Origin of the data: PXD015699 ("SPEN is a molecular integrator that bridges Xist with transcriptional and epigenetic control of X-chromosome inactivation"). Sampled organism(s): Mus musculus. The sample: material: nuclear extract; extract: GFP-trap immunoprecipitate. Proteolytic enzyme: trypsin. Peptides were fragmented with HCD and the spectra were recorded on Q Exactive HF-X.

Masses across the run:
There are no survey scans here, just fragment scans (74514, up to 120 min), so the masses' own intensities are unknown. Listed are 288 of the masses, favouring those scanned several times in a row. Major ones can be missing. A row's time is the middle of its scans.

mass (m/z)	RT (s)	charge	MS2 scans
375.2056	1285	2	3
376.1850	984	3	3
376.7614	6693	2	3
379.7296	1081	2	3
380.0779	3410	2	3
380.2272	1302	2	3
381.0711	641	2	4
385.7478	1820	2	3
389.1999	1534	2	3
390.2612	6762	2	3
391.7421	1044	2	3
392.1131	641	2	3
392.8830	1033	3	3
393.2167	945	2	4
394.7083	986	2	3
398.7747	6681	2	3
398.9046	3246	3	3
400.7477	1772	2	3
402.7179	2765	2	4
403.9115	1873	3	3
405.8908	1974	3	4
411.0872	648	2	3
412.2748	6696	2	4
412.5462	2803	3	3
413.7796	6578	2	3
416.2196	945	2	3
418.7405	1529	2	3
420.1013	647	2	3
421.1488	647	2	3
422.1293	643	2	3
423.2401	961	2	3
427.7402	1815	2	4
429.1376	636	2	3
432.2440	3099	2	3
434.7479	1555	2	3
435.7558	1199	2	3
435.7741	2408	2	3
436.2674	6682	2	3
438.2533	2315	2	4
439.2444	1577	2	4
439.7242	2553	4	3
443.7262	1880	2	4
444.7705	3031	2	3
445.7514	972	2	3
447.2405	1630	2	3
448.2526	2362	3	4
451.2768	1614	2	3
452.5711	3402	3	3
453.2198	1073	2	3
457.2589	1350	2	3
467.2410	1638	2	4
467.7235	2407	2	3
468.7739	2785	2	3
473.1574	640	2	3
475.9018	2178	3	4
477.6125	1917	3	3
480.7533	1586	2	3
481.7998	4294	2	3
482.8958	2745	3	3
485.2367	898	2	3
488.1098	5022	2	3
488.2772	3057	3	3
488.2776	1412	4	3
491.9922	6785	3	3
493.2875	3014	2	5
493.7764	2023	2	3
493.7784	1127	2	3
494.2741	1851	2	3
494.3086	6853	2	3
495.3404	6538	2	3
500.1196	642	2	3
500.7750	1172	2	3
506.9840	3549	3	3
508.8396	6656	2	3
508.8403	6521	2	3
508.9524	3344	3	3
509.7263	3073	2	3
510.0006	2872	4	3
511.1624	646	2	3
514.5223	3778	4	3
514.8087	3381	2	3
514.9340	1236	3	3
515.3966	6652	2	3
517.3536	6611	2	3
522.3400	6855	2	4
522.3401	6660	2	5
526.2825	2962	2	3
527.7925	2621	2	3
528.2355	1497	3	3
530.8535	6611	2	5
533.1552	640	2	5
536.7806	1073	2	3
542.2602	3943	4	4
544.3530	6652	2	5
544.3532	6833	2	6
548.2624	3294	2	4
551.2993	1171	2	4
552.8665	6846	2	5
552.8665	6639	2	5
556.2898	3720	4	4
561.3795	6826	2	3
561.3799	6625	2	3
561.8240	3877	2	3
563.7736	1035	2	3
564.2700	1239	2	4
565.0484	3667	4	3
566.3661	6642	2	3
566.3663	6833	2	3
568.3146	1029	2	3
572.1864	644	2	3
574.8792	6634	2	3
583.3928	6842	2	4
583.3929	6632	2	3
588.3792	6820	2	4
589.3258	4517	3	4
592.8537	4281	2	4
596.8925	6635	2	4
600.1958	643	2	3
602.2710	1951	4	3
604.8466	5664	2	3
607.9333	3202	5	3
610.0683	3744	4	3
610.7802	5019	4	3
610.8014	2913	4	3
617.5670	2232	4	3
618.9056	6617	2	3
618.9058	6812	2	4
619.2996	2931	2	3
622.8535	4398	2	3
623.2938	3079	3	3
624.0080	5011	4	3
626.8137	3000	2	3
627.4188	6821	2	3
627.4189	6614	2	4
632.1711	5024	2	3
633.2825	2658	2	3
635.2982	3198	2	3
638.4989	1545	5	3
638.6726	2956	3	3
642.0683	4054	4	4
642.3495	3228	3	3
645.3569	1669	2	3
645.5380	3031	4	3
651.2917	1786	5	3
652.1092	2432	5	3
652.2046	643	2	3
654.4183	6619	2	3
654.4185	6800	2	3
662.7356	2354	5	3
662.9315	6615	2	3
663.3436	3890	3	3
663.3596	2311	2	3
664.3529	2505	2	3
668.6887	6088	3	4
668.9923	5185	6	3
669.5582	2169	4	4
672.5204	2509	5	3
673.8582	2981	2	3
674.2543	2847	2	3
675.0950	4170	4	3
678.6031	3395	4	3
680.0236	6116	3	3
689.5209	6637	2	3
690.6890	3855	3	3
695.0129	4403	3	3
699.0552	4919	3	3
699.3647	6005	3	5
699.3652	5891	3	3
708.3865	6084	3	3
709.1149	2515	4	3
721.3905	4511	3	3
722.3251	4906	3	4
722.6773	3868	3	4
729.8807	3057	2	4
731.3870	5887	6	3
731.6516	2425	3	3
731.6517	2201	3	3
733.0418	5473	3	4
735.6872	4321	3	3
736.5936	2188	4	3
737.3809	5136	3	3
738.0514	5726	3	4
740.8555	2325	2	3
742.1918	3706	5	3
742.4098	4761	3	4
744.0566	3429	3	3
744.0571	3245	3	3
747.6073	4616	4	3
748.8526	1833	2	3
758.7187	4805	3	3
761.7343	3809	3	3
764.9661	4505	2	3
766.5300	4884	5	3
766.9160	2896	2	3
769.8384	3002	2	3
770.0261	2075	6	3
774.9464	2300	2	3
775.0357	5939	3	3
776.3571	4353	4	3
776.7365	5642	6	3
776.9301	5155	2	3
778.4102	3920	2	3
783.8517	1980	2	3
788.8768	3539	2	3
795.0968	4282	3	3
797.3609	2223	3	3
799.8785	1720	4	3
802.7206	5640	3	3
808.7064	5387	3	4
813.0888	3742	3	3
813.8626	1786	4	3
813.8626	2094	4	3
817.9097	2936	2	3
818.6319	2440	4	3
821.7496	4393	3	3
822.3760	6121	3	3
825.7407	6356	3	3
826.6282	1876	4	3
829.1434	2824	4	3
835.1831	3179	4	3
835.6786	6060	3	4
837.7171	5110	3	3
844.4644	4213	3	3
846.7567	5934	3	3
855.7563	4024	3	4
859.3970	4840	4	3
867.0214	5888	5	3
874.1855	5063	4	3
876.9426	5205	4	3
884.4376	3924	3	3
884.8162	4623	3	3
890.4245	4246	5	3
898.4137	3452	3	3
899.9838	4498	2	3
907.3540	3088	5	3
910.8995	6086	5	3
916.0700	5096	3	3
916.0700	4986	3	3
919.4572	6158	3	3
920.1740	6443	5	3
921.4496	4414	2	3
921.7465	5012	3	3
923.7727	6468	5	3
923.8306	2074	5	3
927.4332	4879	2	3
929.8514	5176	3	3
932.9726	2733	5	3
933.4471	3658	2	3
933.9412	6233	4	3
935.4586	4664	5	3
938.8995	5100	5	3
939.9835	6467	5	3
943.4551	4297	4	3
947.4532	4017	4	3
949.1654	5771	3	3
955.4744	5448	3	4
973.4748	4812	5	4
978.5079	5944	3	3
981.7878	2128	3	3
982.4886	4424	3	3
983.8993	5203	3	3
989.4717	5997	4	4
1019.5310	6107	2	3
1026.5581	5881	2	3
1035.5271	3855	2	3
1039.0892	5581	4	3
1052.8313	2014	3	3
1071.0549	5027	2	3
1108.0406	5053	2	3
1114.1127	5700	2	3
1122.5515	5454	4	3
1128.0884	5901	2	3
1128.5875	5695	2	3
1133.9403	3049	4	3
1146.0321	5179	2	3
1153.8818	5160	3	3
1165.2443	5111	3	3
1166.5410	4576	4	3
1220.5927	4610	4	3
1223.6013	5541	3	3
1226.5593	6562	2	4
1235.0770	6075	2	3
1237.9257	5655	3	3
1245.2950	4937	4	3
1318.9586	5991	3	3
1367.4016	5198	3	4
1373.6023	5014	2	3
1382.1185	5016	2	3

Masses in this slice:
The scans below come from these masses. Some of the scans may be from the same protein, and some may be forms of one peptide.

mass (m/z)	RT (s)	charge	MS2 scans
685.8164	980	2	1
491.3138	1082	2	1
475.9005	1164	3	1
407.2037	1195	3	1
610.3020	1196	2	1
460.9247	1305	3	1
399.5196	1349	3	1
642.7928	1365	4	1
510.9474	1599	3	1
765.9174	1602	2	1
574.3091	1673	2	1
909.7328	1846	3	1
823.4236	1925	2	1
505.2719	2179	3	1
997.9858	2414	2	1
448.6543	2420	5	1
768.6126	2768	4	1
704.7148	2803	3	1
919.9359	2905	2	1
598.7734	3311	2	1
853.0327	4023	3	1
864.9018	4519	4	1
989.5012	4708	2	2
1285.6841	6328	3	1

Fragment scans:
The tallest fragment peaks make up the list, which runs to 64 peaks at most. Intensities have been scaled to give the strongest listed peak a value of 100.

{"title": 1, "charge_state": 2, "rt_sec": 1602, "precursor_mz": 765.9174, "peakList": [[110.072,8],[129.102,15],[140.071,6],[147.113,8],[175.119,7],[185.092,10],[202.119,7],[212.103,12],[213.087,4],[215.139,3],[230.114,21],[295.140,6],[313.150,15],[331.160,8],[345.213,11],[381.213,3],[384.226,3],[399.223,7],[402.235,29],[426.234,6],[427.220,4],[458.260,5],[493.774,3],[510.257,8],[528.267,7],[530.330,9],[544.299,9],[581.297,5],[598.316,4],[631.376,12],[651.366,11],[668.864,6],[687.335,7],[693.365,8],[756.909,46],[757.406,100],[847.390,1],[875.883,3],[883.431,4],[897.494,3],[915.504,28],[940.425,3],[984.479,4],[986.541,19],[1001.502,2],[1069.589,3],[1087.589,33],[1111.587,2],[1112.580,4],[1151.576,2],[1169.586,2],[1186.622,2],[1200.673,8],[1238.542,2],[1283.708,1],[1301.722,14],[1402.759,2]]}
Interpretation: QTTITAHFTKGPTK
P(correct): 99%
Ions assigned:
110.072 → imm(H)
129.102 → y1-H2O
147.113 → y1
202.119 → a2
212.103 → b2-H2O
213.087 → b2-NH3
215.139 → internal TI
230.114 → b2
313.150 → b3-H2O
331.160 → b3
345.213 → y3
381.213 → y7-NH3++
384.226 → y4-H2O
402.235 → y4
426.234 → b4-H2O
427.220 → b4-NH3
458.260 → y8++
493.774 → y9++
528.267 → b5-NH3
530.330 → y5
544.299 → y10++
598.316 → b6-H2O
631.376 → y6
651.366 → y12++
756.909 → precursor-H2O++
757.406 → precursor-NH3++
883.431 → b8-NH3
897.494 → y8-H2O
915.504 → y8
984.479 → b9-NH3
986.541 → y9
1001.502 → b9
1087.589 → y10
1111.587 → b10-H2O
1112.580 → b10-NH3
1169.586 → b11-NH3
1186.622 → b11
1200.673 → y11
1283.708 → y12-H2O
1301.722 → y12
1402.759 → y13

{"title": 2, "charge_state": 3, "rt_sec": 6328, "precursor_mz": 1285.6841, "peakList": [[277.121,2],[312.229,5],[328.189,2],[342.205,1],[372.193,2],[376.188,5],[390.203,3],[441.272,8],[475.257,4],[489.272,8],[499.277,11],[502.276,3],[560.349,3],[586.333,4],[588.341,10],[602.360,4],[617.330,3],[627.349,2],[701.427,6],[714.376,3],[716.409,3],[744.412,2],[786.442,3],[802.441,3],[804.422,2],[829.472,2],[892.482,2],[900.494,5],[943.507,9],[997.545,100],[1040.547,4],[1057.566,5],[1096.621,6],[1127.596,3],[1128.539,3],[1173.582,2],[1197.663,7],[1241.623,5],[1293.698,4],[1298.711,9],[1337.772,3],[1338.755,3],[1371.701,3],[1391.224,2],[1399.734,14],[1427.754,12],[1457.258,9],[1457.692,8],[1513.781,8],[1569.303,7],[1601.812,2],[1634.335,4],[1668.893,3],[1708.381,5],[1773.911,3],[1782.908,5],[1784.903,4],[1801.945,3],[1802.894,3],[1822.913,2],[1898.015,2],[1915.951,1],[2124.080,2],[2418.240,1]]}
Interpretation: IVVEFLQNNPDAVYEDLINKIETTVPPSTINVNR
P(correct): 90%
Ions assigned:
277.121 → internal EF
312.229 → b3
328.189 → internal VVE
342.205 → internal DLI
372.193 → internal EFL-H2O
376.188 → internal VEF
390.203 → internal EFL
441.272 → b4
475.257 → internal VVEF
489.272 → internal VEFL
499.277 → y9++
502.276 → y4
560.349 → a5
588.341 → b5
701.427 → b6
714.376 → y13++
716.409 → y6
900.494 → y8
997.545 → y9
1040.547 → b9-NH3
1057.566 → b9
1096.621 → y10
1197.663 → y11
1293.698 → y23++
1298.711 → y12
1371.701 → b24-NH3++
1391.224 → y25-NH3++
1399.734 → y25++
1427.754 → y13
1513.781 → y27++
1569.303 → y28-NH3++

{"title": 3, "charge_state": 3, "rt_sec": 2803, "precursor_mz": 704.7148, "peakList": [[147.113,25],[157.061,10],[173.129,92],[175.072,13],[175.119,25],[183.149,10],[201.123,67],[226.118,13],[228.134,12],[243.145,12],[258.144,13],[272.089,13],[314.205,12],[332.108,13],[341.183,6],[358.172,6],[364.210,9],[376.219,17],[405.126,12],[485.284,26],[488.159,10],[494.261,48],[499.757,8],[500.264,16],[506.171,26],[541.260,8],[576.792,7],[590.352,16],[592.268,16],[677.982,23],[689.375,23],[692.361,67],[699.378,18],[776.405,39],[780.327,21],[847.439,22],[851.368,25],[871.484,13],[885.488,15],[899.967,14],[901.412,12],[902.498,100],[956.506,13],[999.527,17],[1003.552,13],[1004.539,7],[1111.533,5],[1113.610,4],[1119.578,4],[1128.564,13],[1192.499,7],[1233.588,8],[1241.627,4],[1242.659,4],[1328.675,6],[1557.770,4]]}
Interpretation: SLLNKDLSLENGTHTLTQK
P(correct): 99%
Ions assigned:
147.113 → y1
173.129 → a2
201.123 → b2
258.144 → y2-NH3
314.205 → b3
358.172 → internal NKD
364.210 → y6++
376.219 → y3
500.264 → y9++
590.352 → y5
871.484 → b8
885.488 → y8
899.967 → y16++
956.506 → y17++
999.527 → y9
1004.539 → y18-NH3++
1111.533 → y10-NH3
1113.610 → b10
1128.564 → y10
1241.627 → y11
1328.675 → y12
Probably mixed in: SSDDTPLPTPSYK/2 at m/z 704.34, with b2 175.072, b4 405.126, y4 494.261, b5 506.171, y6 692.361, y8 902.498, y9 1003.552

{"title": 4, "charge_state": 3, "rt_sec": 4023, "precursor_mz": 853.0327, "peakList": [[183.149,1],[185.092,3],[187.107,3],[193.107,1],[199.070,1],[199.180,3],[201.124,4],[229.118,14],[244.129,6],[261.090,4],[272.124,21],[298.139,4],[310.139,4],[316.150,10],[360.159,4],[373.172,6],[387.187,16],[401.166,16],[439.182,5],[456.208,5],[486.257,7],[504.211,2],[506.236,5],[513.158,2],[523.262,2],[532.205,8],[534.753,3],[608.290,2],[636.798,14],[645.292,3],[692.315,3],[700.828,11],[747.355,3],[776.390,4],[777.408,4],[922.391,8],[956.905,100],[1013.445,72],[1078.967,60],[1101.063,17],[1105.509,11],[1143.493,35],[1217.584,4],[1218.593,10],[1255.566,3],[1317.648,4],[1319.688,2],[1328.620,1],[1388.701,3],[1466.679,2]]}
Interpretation: GDVEMLCGGPPCQGFS(-h2o)GM(ox)NRFNSR
P(correct): 30%
Ions assigned:
201.124 → internal VE-CO
229.118 → internal VE
244.129 → a3
261.090 → internal EM
272.124 → b3
360.159 → internal VEM
373.172 → a4
401.166 → b4
504.211 → a5
506.236 → y4-NH3
523.262 → y4
532.205 → b5
645.292 → b6
956.905 → y18++
1013.445 → y19++
1078.967 → y20++
1143.493 → y21++

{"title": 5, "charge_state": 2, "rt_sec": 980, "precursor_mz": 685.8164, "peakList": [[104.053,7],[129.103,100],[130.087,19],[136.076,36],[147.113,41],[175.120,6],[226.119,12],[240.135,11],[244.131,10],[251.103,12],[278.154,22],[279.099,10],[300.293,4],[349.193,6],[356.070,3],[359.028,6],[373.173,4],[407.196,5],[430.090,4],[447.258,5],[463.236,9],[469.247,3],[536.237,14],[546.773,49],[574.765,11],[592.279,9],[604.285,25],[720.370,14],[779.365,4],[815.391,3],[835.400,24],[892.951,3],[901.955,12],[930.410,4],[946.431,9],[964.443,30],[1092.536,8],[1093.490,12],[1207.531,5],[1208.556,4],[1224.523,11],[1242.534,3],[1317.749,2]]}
Interpretation: YDKEDKENAMK
P(correct): 99%
Ions assigned:
104.053 → imm(M)
129.103 → y1-H2O
130.087 → y1-NH3
136.076 → imm(Y)
147.113 → y1
244.131 → internal DK
251.103 → a2
278.154 → y2
279.099 → b2
349.193 → y3
373.173 → internal DKE
407.196 → b3
463.236 → y4
536.237 → b4
546.773 → y9++
592.279 → y5
604.285 → y10++
720.370 → y6
779.365 → b6
835.400 → y7
946.431 → y8-H2O
964.443 → y8
1092.536 → y9
1093.490 → b9
1224.523 → b10

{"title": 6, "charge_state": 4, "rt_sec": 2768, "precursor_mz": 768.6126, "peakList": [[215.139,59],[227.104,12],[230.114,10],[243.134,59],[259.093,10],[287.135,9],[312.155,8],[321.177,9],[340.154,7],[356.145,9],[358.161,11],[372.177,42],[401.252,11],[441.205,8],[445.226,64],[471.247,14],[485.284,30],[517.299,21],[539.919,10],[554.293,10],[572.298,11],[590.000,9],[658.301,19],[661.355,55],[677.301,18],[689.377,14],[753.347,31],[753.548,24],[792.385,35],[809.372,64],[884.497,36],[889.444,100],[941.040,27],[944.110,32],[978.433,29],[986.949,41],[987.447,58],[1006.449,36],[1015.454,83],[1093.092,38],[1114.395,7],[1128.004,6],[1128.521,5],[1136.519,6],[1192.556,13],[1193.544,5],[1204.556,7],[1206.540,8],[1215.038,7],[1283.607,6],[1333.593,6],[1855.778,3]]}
Interpretation: LEEVTAGTQLGPEEPCEQEDDNRSLRR
P(correct): 90%
Ions assigned:
215.139 → a2
227.104 → internal PE
230.114 → internal TQ
243.134 → b2
259.093 → internal EE
287.135 → internal GTQ
356.145 → internal PEE
358.161 → internal EEV
372.177 → b3
401.252 → y6++
471.247 → b4
539.919 → y13+++
554.293 → b5-H2O
572.298 → b5
658.301 → y16+++
677.301 → y17+++
809.372 → y13++
978.433 → y16-NH3++
986.949 → y16++
987.447 → y16++ isotope
1006.449 → y17-H2O++
1015.454 → y17++
1206.540 → y21-NH3++
1215.038 → y21++

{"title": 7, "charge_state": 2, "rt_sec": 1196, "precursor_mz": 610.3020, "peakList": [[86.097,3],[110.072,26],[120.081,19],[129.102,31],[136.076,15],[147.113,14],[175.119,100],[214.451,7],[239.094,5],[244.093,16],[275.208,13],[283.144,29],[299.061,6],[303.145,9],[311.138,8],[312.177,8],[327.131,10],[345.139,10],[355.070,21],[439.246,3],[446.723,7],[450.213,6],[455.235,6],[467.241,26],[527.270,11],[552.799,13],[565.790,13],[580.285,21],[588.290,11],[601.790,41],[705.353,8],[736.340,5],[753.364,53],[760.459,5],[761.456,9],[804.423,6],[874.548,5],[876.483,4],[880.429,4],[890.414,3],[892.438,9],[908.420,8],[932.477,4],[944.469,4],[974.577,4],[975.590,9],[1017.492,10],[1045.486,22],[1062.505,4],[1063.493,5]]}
Interpretation: FYRPENTHR
P(correct): 99%
Ions assigned:
110.072 → imm(H)
120.081 → imm(F)
136.076 → imm(Y)
175.119 → y1
244.093 → internal EN
283.144 → a2
311.138 → b2
312.177 → y2
327.131 → internal ENT-H2O
345.139 → internal ENT
439.246 → a3
446.723 → y7-NH3++
450.213 → b3-NH3
455.235 → y7++
467.241 → b3
527.270 → y4
601.790 → precursor-NH3++
736.340 → y6-NH3
753.364 → y6
880.429 → a7
890.414 → b7-H2O
892.438 → y7-NH3
908.420 → b7
1017.492 → a8
1045.486 → b8

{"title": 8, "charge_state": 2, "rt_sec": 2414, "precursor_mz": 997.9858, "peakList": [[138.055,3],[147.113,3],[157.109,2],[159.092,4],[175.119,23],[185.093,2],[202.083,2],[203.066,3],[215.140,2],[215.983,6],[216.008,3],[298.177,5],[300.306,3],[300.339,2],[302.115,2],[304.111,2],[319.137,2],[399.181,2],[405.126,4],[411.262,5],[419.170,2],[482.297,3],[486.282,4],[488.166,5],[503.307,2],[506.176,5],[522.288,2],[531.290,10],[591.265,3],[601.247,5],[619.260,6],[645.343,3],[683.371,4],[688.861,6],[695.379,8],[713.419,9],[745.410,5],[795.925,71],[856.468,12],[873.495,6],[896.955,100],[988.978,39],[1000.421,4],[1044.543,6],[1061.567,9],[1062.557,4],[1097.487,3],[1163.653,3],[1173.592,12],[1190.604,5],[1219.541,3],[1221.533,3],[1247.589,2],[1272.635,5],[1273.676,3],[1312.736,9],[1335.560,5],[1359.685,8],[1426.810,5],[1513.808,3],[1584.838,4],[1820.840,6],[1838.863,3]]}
Interpretation: SDSDTLSVETSPSSVATRR
P(correct): 99%
Ions assigned:
157.109 → y1-H2O
175.119 → y1
185.093 → internal SP
203.066 → b2
215.140 → internal TL
405.126 → b4
486.282 → y4-NH3
488.166 → b5-H2O
503.307 → y4
506.176 → b5
522.288 → y10-H2O++
531.290 → y10++
591.265 → a6
601.247 → b6-H2O
619.260 → b6
645.343 → y12++
688.861 → y13++
745.410 → y14++
795.925 → y15++
856.468 → y8-NH3
873.495 → y8
896.955 → y17++
988.978 → precursor-H2O++
1044.543 → y10-NH3
1061.567 → y10
1173.592 → y11-NH3
1190.604 → y11
1219.541 → b12
1272.635 → y12-NH3
1359.685 → y13-NH3
1820.840 → b18

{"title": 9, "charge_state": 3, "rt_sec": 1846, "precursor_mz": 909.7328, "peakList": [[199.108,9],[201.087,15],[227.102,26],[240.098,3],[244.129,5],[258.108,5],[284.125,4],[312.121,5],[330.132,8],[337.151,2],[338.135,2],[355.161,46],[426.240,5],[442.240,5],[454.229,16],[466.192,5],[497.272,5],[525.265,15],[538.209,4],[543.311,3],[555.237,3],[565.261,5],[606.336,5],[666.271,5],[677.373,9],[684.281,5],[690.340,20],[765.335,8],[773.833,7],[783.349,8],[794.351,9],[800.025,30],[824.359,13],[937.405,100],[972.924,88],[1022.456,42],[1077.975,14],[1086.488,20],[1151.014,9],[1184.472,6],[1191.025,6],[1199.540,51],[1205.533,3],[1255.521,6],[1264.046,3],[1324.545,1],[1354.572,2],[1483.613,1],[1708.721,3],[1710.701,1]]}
Interpretation: EAEPEQVAPETPEDRDEDEREEK
P(correct): 99%
Ions assigned:
199.108 → internal TP
201.087 → b2
227.102 → internal EP
240.098 → internal EQ-H2O
258.108 → internal EQ
312.121 → b3-H2O
330.132 → b3
337.151 → internal PEQ-H2O
355.161 → internal PEQ
454.229 → internal PEQV
525.265 → internal PEQVA
538.209 → b5-H2O
666.271 → b6-H2O
684.281 → b6
690.340 → y5
765.335 → b7-H2O
773.833 → y12++
783.349 → b7
800.025 → y20+++
824.359 → y13++
937.405 → y15++
972.924 → y16++
1022.456 → y17++
1077.975 → y18-NH3++
1086.488 → y18++
1151.014 → y19++
1191.025 → y20-NH3++
1199.540 → y20++
1205.533 → y9
1264.046 → y21++

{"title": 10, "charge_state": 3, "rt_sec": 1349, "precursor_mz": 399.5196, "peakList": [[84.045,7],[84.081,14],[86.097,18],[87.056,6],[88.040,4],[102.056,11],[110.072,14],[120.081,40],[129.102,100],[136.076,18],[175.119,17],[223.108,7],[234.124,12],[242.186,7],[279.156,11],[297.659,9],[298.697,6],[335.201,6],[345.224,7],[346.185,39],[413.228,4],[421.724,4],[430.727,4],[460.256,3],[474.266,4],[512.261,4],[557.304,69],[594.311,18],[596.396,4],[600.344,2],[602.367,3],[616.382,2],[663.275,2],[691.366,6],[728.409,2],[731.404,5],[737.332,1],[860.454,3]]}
Interpretation: NFEDPPNHAR
P(correct): 90%
Ions assigned:
84.045 → imm(E-H2O)
87.056 → a1
88.040 → imm(D)
102.056 → imm(E)
110.072 → imm(H)
120.081 → imm(F)
175.119 → y1
234.124 → a2
297.659 → y5++
346.185 → y6++
594.311 → y5
691.366 → y6

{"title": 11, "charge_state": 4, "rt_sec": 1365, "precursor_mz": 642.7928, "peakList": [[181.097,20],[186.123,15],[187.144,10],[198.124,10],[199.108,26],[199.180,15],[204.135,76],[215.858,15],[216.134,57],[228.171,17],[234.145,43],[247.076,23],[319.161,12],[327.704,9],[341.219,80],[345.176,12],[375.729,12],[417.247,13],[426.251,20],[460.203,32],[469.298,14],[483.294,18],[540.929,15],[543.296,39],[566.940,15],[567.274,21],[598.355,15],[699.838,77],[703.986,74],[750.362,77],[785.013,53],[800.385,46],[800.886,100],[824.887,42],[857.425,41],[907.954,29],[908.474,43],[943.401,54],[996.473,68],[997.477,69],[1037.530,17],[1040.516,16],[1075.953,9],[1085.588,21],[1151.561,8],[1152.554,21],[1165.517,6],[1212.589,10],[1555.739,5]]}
Interpretation: SKEDPDREARPETHLDEDEDGK
P(correct): 90%
Ions assigned:
186.123 → y2-H2O
198.124 → b2-H2O
199.108 → b2-NH3
204.135 → y2
216.134 → b2
319.161 → y3
345.176 → b3
460.203 → b4
785.013 → y20+++
824.887 → b14++

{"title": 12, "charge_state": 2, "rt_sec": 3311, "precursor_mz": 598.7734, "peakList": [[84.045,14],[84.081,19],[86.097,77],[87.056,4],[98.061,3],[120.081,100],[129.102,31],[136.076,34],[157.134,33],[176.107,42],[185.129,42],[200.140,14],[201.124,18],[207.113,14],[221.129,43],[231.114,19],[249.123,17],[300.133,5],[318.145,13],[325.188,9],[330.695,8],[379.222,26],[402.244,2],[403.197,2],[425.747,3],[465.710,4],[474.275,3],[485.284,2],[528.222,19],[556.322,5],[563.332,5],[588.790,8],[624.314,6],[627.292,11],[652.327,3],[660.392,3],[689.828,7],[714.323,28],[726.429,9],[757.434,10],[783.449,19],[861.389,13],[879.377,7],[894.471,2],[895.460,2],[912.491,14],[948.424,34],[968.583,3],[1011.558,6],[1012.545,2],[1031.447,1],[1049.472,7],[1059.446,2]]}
Interpretation: FTSFSVYCSR
P(correct): 99%
Ions assigned:
120.081 → imm(F)
136.076 → imm(Y)
221.129 → a2
231.114 → b2-H2O
249.123 → b2
318.145 → b3-H2O
465.710 → y8-H2O++
528.222 → y4
627.292 → y5
714.323 → y6
861.389 → y7
948.424 → y8
1049.472 → y9
Probably mixed in: ALVEGPLNNLR/2 at m/z 598.34, with b2 185.129, y3 402.244, y6 726.429, y7 783.449, y8 912.491, y9 1011.558

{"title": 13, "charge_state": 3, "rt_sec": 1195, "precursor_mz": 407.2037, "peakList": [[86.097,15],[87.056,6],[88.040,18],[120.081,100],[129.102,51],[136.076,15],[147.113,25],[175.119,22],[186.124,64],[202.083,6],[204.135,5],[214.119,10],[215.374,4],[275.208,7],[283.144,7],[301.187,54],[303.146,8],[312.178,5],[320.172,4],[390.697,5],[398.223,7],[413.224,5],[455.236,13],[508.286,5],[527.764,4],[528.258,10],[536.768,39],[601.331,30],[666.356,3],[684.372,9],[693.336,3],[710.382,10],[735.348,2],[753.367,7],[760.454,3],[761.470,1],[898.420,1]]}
Same neutral mass as scan 7, at another charge and at about the same time. Shared peaks include that scan's y1, y2, y6 and y7++.
Interpretation: FYRPENTHR
P(correct): 99%
Ions assigned:
87.056 → imm(N)
120.081 → imm(F)
136.076 → imm(Y)
175.119 → y1
283.144 → a2
312.178 → y2
413.224 → y3
455.236 → y7++
527.764 → y8-H2O++
528.258 → y8-NH3++
536.768 → y8++
693.336 → b5
735.348 → y6-H2O
753.367 → y6

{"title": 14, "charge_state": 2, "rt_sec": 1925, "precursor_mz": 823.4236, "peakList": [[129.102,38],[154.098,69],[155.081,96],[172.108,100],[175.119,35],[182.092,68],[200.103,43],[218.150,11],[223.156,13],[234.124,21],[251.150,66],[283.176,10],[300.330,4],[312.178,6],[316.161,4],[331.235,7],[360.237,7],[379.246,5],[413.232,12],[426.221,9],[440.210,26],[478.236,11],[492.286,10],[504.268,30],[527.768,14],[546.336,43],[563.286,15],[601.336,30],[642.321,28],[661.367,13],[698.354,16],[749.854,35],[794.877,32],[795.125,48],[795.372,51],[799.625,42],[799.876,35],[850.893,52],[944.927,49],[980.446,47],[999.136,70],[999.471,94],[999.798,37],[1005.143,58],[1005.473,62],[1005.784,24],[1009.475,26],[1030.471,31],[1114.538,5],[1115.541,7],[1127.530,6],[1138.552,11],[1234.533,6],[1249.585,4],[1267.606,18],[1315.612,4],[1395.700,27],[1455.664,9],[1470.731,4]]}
Interpretation: LHKEELSEEGYLAK
P(correct): 90%
Ions assigned:
129.102 → y1-H2O
218.150 → y2
223.156 → a2
251.150 → b2
331.235 → y3
379.246 → b3
440.210 → y8-NH3++
698.354 → y12++
1138.552 → y10
1249.585 → y11-H2O
1267.606 → y11
1315.612 → b11
1395.700 → y12

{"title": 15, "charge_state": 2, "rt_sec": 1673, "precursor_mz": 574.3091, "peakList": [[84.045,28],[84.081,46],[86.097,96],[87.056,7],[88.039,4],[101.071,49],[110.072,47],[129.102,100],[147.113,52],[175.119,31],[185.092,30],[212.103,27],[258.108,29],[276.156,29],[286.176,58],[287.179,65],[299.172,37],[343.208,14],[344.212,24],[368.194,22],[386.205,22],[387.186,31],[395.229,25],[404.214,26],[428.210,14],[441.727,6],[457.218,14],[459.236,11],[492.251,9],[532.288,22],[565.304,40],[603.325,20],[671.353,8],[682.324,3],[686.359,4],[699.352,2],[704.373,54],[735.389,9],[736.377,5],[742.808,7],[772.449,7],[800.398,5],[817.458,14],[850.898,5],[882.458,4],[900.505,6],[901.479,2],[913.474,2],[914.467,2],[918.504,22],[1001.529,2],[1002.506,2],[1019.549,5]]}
Compared with scan 1, this peptide measures about 383.22 Da lighter. Shared peaks include scan 1's y1. Moved by the same mass: scan 1's y8 to 532.288 (y4 here), y9 to 603.325 (y5 here), y10 to 704.373 (y6 here), y11 to 817.458 (y7 here), y12 to 918.504 (y8 here).
Interpretation: QTTITAHFTK
P(correct): 99%
Ions assigned:
84.045 → imm(Q-NH3)
84.081 → imm(K-NH3)
86.097 → imm(L/I)
101.071 → a1
110.072 → imm(H)
129.102 → y1-H2O
147.113 → y1
212.103 → b2-H2O
286.176 → internal ITA
368.194 → b7-H2O++
395.229 → y3
441.727 → b8-H2O++
457.218 → internal TAHF
492.251 → b9-H2O++
532.288 → y4
565.304 → precursor-H2O++
603.325 → y5
686.359 → y6-H2O
704.373 → y6
817.458 → y7
901.479 → y8-NH3
918.504 → y8
1019.549 → y9

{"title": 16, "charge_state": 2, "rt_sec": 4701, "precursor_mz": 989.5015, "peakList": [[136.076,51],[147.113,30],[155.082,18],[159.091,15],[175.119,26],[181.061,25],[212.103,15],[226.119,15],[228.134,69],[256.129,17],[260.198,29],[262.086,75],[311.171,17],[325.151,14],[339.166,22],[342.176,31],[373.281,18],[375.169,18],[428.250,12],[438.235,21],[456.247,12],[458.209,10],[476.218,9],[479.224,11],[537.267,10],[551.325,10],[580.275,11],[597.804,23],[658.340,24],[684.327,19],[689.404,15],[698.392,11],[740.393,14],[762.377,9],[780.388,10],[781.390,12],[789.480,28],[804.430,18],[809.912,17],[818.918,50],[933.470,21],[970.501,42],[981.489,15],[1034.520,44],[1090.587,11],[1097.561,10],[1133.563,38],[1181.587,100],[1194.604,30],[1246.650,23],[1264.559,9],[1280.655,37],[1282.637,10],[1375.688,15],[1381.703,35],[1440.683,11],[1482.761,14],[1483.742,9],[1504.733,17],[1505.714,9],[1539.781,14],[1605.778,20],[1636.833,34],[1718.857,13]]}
Interpretation: LNNPGTTVFTEDCNVLLK
P(correct): 99%
Ions assigned:
147.113 → y1
155.082 → internal PG
212.103 → internal NP
228.134 → b2
256.129 → internal PGT
260.198 → y2
325.151 → b3-NH3
342.176 → b3
373.281 → y3
456.247 → internal PGTTV
479.224 → b5-NH3
580.275 → b6-NH3
689.404 → y6
780.388 → b8-NH3
804.430 → y7
809.912 → y15-H2O++
818.918 → y15++
933.470 → y8
1034.520 → y9
1181.587 → y10
1280.655 → y11
1381.703 → y12
1482.761 → y13
1539.781 → y14
1636.833 → y15
Probably mixed in: NM(ox)LTEELYGNTFQLYK/2 at m/z 990.48, with b2 262.086, b3 375.169, b4 476.218, y5 698.392, y8 970.501, y9 1133.563, y10 1246.650, y11 1375.688, y12 1504.733, y13 1605.778, y14 1718.857

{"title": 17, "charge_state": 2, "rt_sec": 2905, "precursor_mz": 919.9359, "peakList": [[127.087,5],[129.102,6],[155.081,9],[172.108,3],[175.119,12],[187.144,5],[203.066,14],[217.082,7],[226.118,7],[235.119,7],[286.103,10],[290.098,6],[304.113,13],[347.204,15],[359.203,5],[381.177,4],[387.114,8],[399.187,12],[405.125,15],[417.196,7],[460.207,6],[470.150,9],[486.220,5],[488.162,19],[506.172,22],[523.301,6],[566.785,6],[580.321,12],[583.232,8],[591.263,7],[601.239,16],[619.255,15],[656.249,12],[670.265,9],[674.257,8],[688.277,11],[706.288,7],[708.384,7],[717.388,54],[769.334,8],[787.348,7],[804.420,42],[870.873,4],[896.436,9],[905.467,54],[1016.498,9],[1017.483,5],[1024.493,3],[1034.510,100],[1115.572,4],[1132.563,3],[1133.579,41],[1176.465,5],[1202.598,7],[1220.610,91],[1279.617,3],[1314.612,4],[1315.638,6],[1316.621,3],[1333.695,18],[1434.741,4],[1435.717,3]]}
Relative to scan 8, the neutral mass is about 156.10 Da lighter. Recurring here: that scan's b2, b4, b5, b6 and y1. Moved by the same mass: scan 8's y4 to 347.204 (y3 here), y8 to 717.388 (y7 here), y10 to 905.467 (y9 here), y11 to 1034.510 (y10 here).
Interpretation: SDSDTLSVETSPSSVATR
P(correct): 99%
Ions assigned:
175.119 → y1
203.066 → b2
217.082 → internal DT
286.103 → internal SDT-H2O
290.098 → b3
304.113 → internal SDT
347.204 → y3
387.114 → b4-H2O
405.125 → b4
417.196 → internal SDTL
488.162 → b5-H2O
506.172 → b5
591.263 → a6
619.255 → b6
688.277 → b7-H2O
706.288 → b7
717.388 → y7
787.348 → b8-H2O
804.420 → y8
905.467 → y9
1016.498 → y10-H2O
1017.483 → y10-NH3
1034.510 → y10
1115.572 → y11-H2O
1133.579 → y11
1202.598 → y12-H2O
1220.610 → y12
1333.695 → y13
1434.741 → y14

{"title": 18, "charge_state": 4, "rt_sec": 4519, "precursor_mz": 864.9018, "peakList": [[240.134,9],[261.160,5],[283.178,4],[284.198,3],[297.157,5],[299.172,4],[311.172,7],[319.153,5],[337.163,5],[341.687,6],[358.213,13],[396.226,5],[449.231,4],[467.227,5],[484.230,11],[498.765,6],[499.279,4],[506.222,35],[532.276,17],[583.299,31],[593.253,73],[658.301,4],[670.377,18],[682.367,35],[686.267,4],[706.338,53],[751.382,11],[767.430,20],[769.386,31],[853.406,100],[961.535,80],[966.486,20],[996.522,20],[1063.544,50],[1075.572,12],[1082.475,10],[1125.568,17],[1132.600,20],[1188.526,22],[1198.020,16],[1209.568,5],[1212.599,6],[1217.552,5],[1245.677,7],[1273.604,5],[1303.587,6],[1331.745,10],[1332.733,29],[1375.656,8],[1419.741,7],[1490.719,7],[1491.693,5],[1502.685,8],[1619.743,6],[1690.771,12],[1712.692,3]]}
Interpretation: HAQFVVSQVESYDEAKDDDETPIFLSPCMR
P(correct): 99%
Ions assigned:
261.160 → internal IF
319.153 → b3-H2O
337.163 → b3
341.687 → b6++
358.213 → internal PIF
449.231 → b8++
484.230 → b4
498.765 → b9++
506.222 → y4
532.276 → y9++
583.299 → b5
593.253 → y5
682.367 → b6
706.338 → y6
751.382 → b7-H2O
853.406 → y7
966.486 → y8
996.522 → b9
1063.544 → y9
1082.475 → b19++
1125.568 → b10
1188.526 → b21-H2O++
1212.599 → b11
1375.656 → b12
1619.743 → b14
1690.771 → b15

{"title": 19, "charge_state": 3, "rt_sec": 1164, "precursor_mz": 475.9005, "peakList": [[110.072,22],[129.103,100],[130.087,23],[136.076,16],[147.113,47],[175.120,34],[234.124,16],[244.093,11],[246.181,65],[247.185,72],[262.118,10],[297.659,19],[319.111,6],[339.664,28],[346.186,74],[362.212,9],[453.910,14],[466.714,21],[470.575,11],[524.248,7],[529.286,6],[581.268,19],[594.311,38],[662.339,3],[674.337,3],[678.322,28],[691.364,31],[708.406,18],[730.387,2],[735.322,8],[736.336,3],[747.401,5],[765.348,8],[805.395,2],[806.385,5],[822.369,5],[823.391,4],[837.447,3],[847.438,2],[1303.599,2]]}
Compared with scan 10, this peptide measures about 229.14 Da heavier. Recurring here: that scan's y1, y5, y5++, y6 and y6++.
Interpretation: TKNFEDPPNHAR
P(correct): 90%
Ions assigned:
110.072 → imm(H)
175.120 → y1
297.659 → y5++
346.186 → y6++
594.311 → y5
674.337 → y6-NH3
691.364 → y6
806.385 → y7

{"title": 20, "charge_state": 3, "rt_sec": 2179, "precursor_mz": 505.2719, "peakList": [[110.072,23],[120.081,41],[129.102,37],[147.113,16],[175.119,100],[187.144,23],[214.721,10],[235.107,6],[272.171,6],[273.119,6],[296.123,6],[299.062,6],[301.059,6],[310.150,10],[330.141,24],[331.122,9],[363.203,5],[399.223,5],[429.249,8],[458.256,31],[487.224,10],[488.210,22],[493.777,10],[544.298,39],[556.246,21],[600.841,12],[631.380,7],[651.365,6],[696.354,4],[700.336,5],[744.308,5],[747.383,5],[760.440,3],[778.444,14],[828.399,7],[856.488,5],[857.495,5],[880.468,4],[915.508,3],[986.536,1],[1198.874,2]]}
Against scan 1, this peptide measures about 17.03 Da lighter. Shared peaks include scan 1's y1, y6, y8, y8++, y9, y9++, y10++ and y12++.
Interpretation: (pyro)-QTTITAHFTKGPTK
P(correct): 99%
Ions assigned:
110.072 → imm(H)
120.081 → imm(F)
129.102 → y1-H2O
147.113 → y1
296.123 → b3-H2O
310.150 → internal TAH
458.256 → y8++
493.777 → y9++
544.298 → y10++
600.841 → y11++
631.380 → y6
651.365 → y12++
760.440 → y7-H2O
778.444 → y7
915.508 → y8
986.536 → y9

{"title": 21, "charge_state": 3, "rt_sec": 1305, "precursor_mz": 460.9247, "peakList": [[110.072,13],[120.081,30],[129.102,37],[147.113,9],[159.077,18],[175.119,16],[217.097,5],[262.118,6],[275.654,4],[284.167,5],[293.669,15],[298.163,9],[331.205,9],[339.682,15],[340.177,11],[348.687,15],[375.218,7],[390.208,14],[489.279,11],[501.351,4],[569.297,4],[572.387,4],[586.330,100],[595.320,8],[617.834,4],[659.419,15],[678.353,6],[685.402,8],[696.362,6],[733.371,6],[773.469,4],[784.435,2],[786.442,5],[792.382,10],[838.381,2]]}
Interpretation: KLESHTVPVQSR
P(correct): 99%
Ions assigned:
110.072 → imm(H)
175.119 → y1
293.669 → y5++
298.163 → b5++
339.682 → b6-H2O++
340.177 → b6-NH3++
348.687 → b6++
390.208 → y3
489.279 → y4
569.297 → y5-NH3
586.330 → y5
595.320 → b5
617.834 → y11-H2O++
678.353 → b6-H2O
685.402 → y6
696.362 → b6
786.442 → y7

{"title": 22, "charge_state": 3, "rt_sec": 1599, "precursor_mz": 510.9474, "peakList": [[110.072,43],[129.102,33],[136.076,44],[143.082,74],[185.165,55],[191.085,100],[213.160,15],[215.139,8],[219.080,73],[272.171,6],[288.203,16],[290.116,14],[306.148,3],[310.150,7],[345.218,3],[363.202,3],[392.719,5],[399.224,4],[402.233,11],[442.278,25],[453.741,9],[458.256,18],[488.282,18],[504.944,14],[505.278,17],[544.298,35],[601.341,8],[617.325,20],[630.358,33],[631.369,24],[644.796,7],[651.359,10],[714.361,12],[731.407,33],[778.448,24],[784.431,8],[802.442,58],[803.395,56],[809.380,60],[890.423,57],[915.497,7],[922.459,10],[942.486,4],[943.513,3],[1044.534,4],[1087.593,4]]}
Same neutral mass as scan 1, in a different charge state and at about the same time. The peaks in common include that scan's y3, y4, y6, y8, y8++, y10, y10++ and y12++.
Interpretation: QTTITAHFTKGPTK
P(correct): 99%
Ions assigned:
110.072 → imm(H)
129.102 → y1-H2O
345.218 → y3
402.233 → y4
458.256 → y8++
504.944 → precursor-H2O+++
505.278 → precursor-NH3+++
544.298 → y10++
631.369 → y6
651.359 → y12++
778.448 → y7
915.497 → y8
1087.593 → y10

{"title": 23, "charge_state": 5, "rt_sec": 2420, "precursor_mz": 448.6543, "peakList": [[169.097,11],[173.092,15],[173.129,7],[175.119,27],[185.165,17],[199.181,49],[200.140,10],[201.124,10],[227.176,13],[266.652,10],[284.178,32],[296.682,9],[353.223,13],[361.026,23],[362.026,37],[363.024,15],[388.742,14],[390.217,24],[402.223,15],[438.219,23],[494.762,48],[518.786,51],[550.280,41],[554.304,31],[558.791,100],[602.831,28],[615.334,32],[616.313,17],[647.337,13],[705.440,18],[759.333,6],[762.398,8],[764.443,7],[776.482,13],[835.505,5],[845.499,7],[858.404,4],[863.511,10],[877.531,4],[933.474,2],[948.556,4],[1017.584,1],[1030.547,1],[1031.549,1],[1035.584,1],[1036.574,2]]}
Interpretation: TAPARVPALASPAGSLPDHVRR
P(correct): 90%
Ions assigned:
173.092 → b2
175.119 → y1
284.178 → y4++
390.217 → y6++
402.223 → y11+++
518.786 → y9++
554.304 → y10++
602.831 → y11++
762.398 → y6-NH3
764.443 → b8
877.531 → b9
948.556 → b10
1017.584 → b11-H2O
1036.574 → y9

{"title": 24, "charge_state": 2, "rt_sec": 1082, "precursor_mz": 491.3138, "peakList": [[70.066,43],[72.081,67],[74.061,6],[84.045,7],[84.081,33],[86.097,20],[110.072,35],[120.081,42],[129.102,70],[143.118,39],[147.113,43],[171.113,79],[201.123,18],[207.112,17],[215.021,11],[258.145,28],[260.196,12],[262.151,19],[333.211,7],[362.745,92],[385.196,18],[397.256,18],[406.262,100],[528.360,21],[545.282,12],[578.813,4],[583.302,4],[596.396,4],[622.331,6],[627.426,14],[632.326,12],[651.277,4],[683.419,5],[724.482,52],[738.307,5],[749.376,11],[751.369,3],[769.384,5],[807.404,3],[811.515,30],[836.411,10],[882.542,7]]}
Interpretation: VASPVKRPK
P(correct): 99%
Ions assigned:
70.066 → imm(P)
72.081 → imm(V)
84.081 → imm(K-NH3)
129.102 → y1-H2O
143.118 → a2
147.113 → y1
171.113 → b2
258.145 → b3
362.745 → y6++
397.256 → y7-H2O++
406.262 → y7++
528.360 → y4
627.426 → y5
724.482 → y6
811.515 → y7

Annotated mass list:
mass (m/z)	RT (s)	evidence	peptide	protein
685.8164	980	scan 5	YDKEDKENAMK	Dnmt1
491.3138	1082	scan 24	VASPVKRPK	Dnmt1
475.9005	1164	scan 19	TKNFEDPPNHAR	Dnmt1
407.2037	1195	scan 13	FYRPENTHR	Dnmt1
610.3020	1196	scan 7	FYRPENTHR	Dnmt1
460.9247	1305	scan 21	KLESHTVPVQSR	Dnmt1
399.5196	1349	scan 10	NFEDPPNHAR	Dnmt1
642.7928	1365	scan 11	SKEDPDREARPETHLDEDEDGK	Dnmt1
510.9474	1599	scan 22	QTTITAHFTKGPTK	Dnmt1
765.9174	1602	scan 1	QTTITAHFTKGPTK	Dnmt1
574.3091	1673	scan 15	QTTITAHFTK	Dnmt1
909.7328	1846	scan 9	EAEPEQVAPETPEDRDEDEREEK	Dnmt1
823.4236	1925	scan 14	LHKEELSEEGYLAK	Dnmt1
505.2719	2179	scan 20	(pyro)-QTTITAHFTKGPTK	Dnmt1
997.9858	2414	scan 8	SDSDTLSVETSPSSVATRR	Dnmt1
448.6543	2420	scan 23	TAPARVPALASPAGSLPDHVRR	Dnmt1
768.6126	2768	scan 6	LEEVTAGTQLGPEEPCEQEDDNRSLRR	Dnmt1
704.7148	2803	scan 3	SLLNKDLSLENGTHTLTQK	Dnmt1
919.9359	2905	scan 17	SDSDTLSVETSPSSVATR	Dnmt1
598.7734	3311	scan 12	FTSFSVYCSR	Dnmt1
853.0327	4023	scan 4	GDVEMLCGGPPCQGFS(-h2o)GM(ox)NRFNSR (only a guess)	Dnmt1, if the peptide is right
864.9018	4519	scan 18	HAQFVVSQVESYDEAKDDDETPIFLSPCMR	Dnmt1
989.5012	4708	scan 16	LNNPGTTVFTEDCNVLLK	Dnmt1
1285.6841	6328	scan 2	IVVEFLQNNPDAVYEDLINKIETTVPPSTINVNR	Dnmt1

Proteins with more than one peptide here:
- Scans 1, 2, 3, 5, 6, 7, 8, 9, 10, 11, 12, 13, 14, 15, 16, 17, 18, 19, 20, 21, 22, 23 and 24: 20 peptides of DNA (cytosine-5)-methyltransferase 1 (Dnmt1, P13864). These scans cover residues 5-26, 68-81, 84-102, 140-158, 162-175, 217-243, 254-275, 298-320, 328-339, 413-422, 517-550, 559-588, 642-652, 956-964, 1024-1032, 1096-1107 and 1182-1199 of its 1620 residues. Scan 4 may belong here too.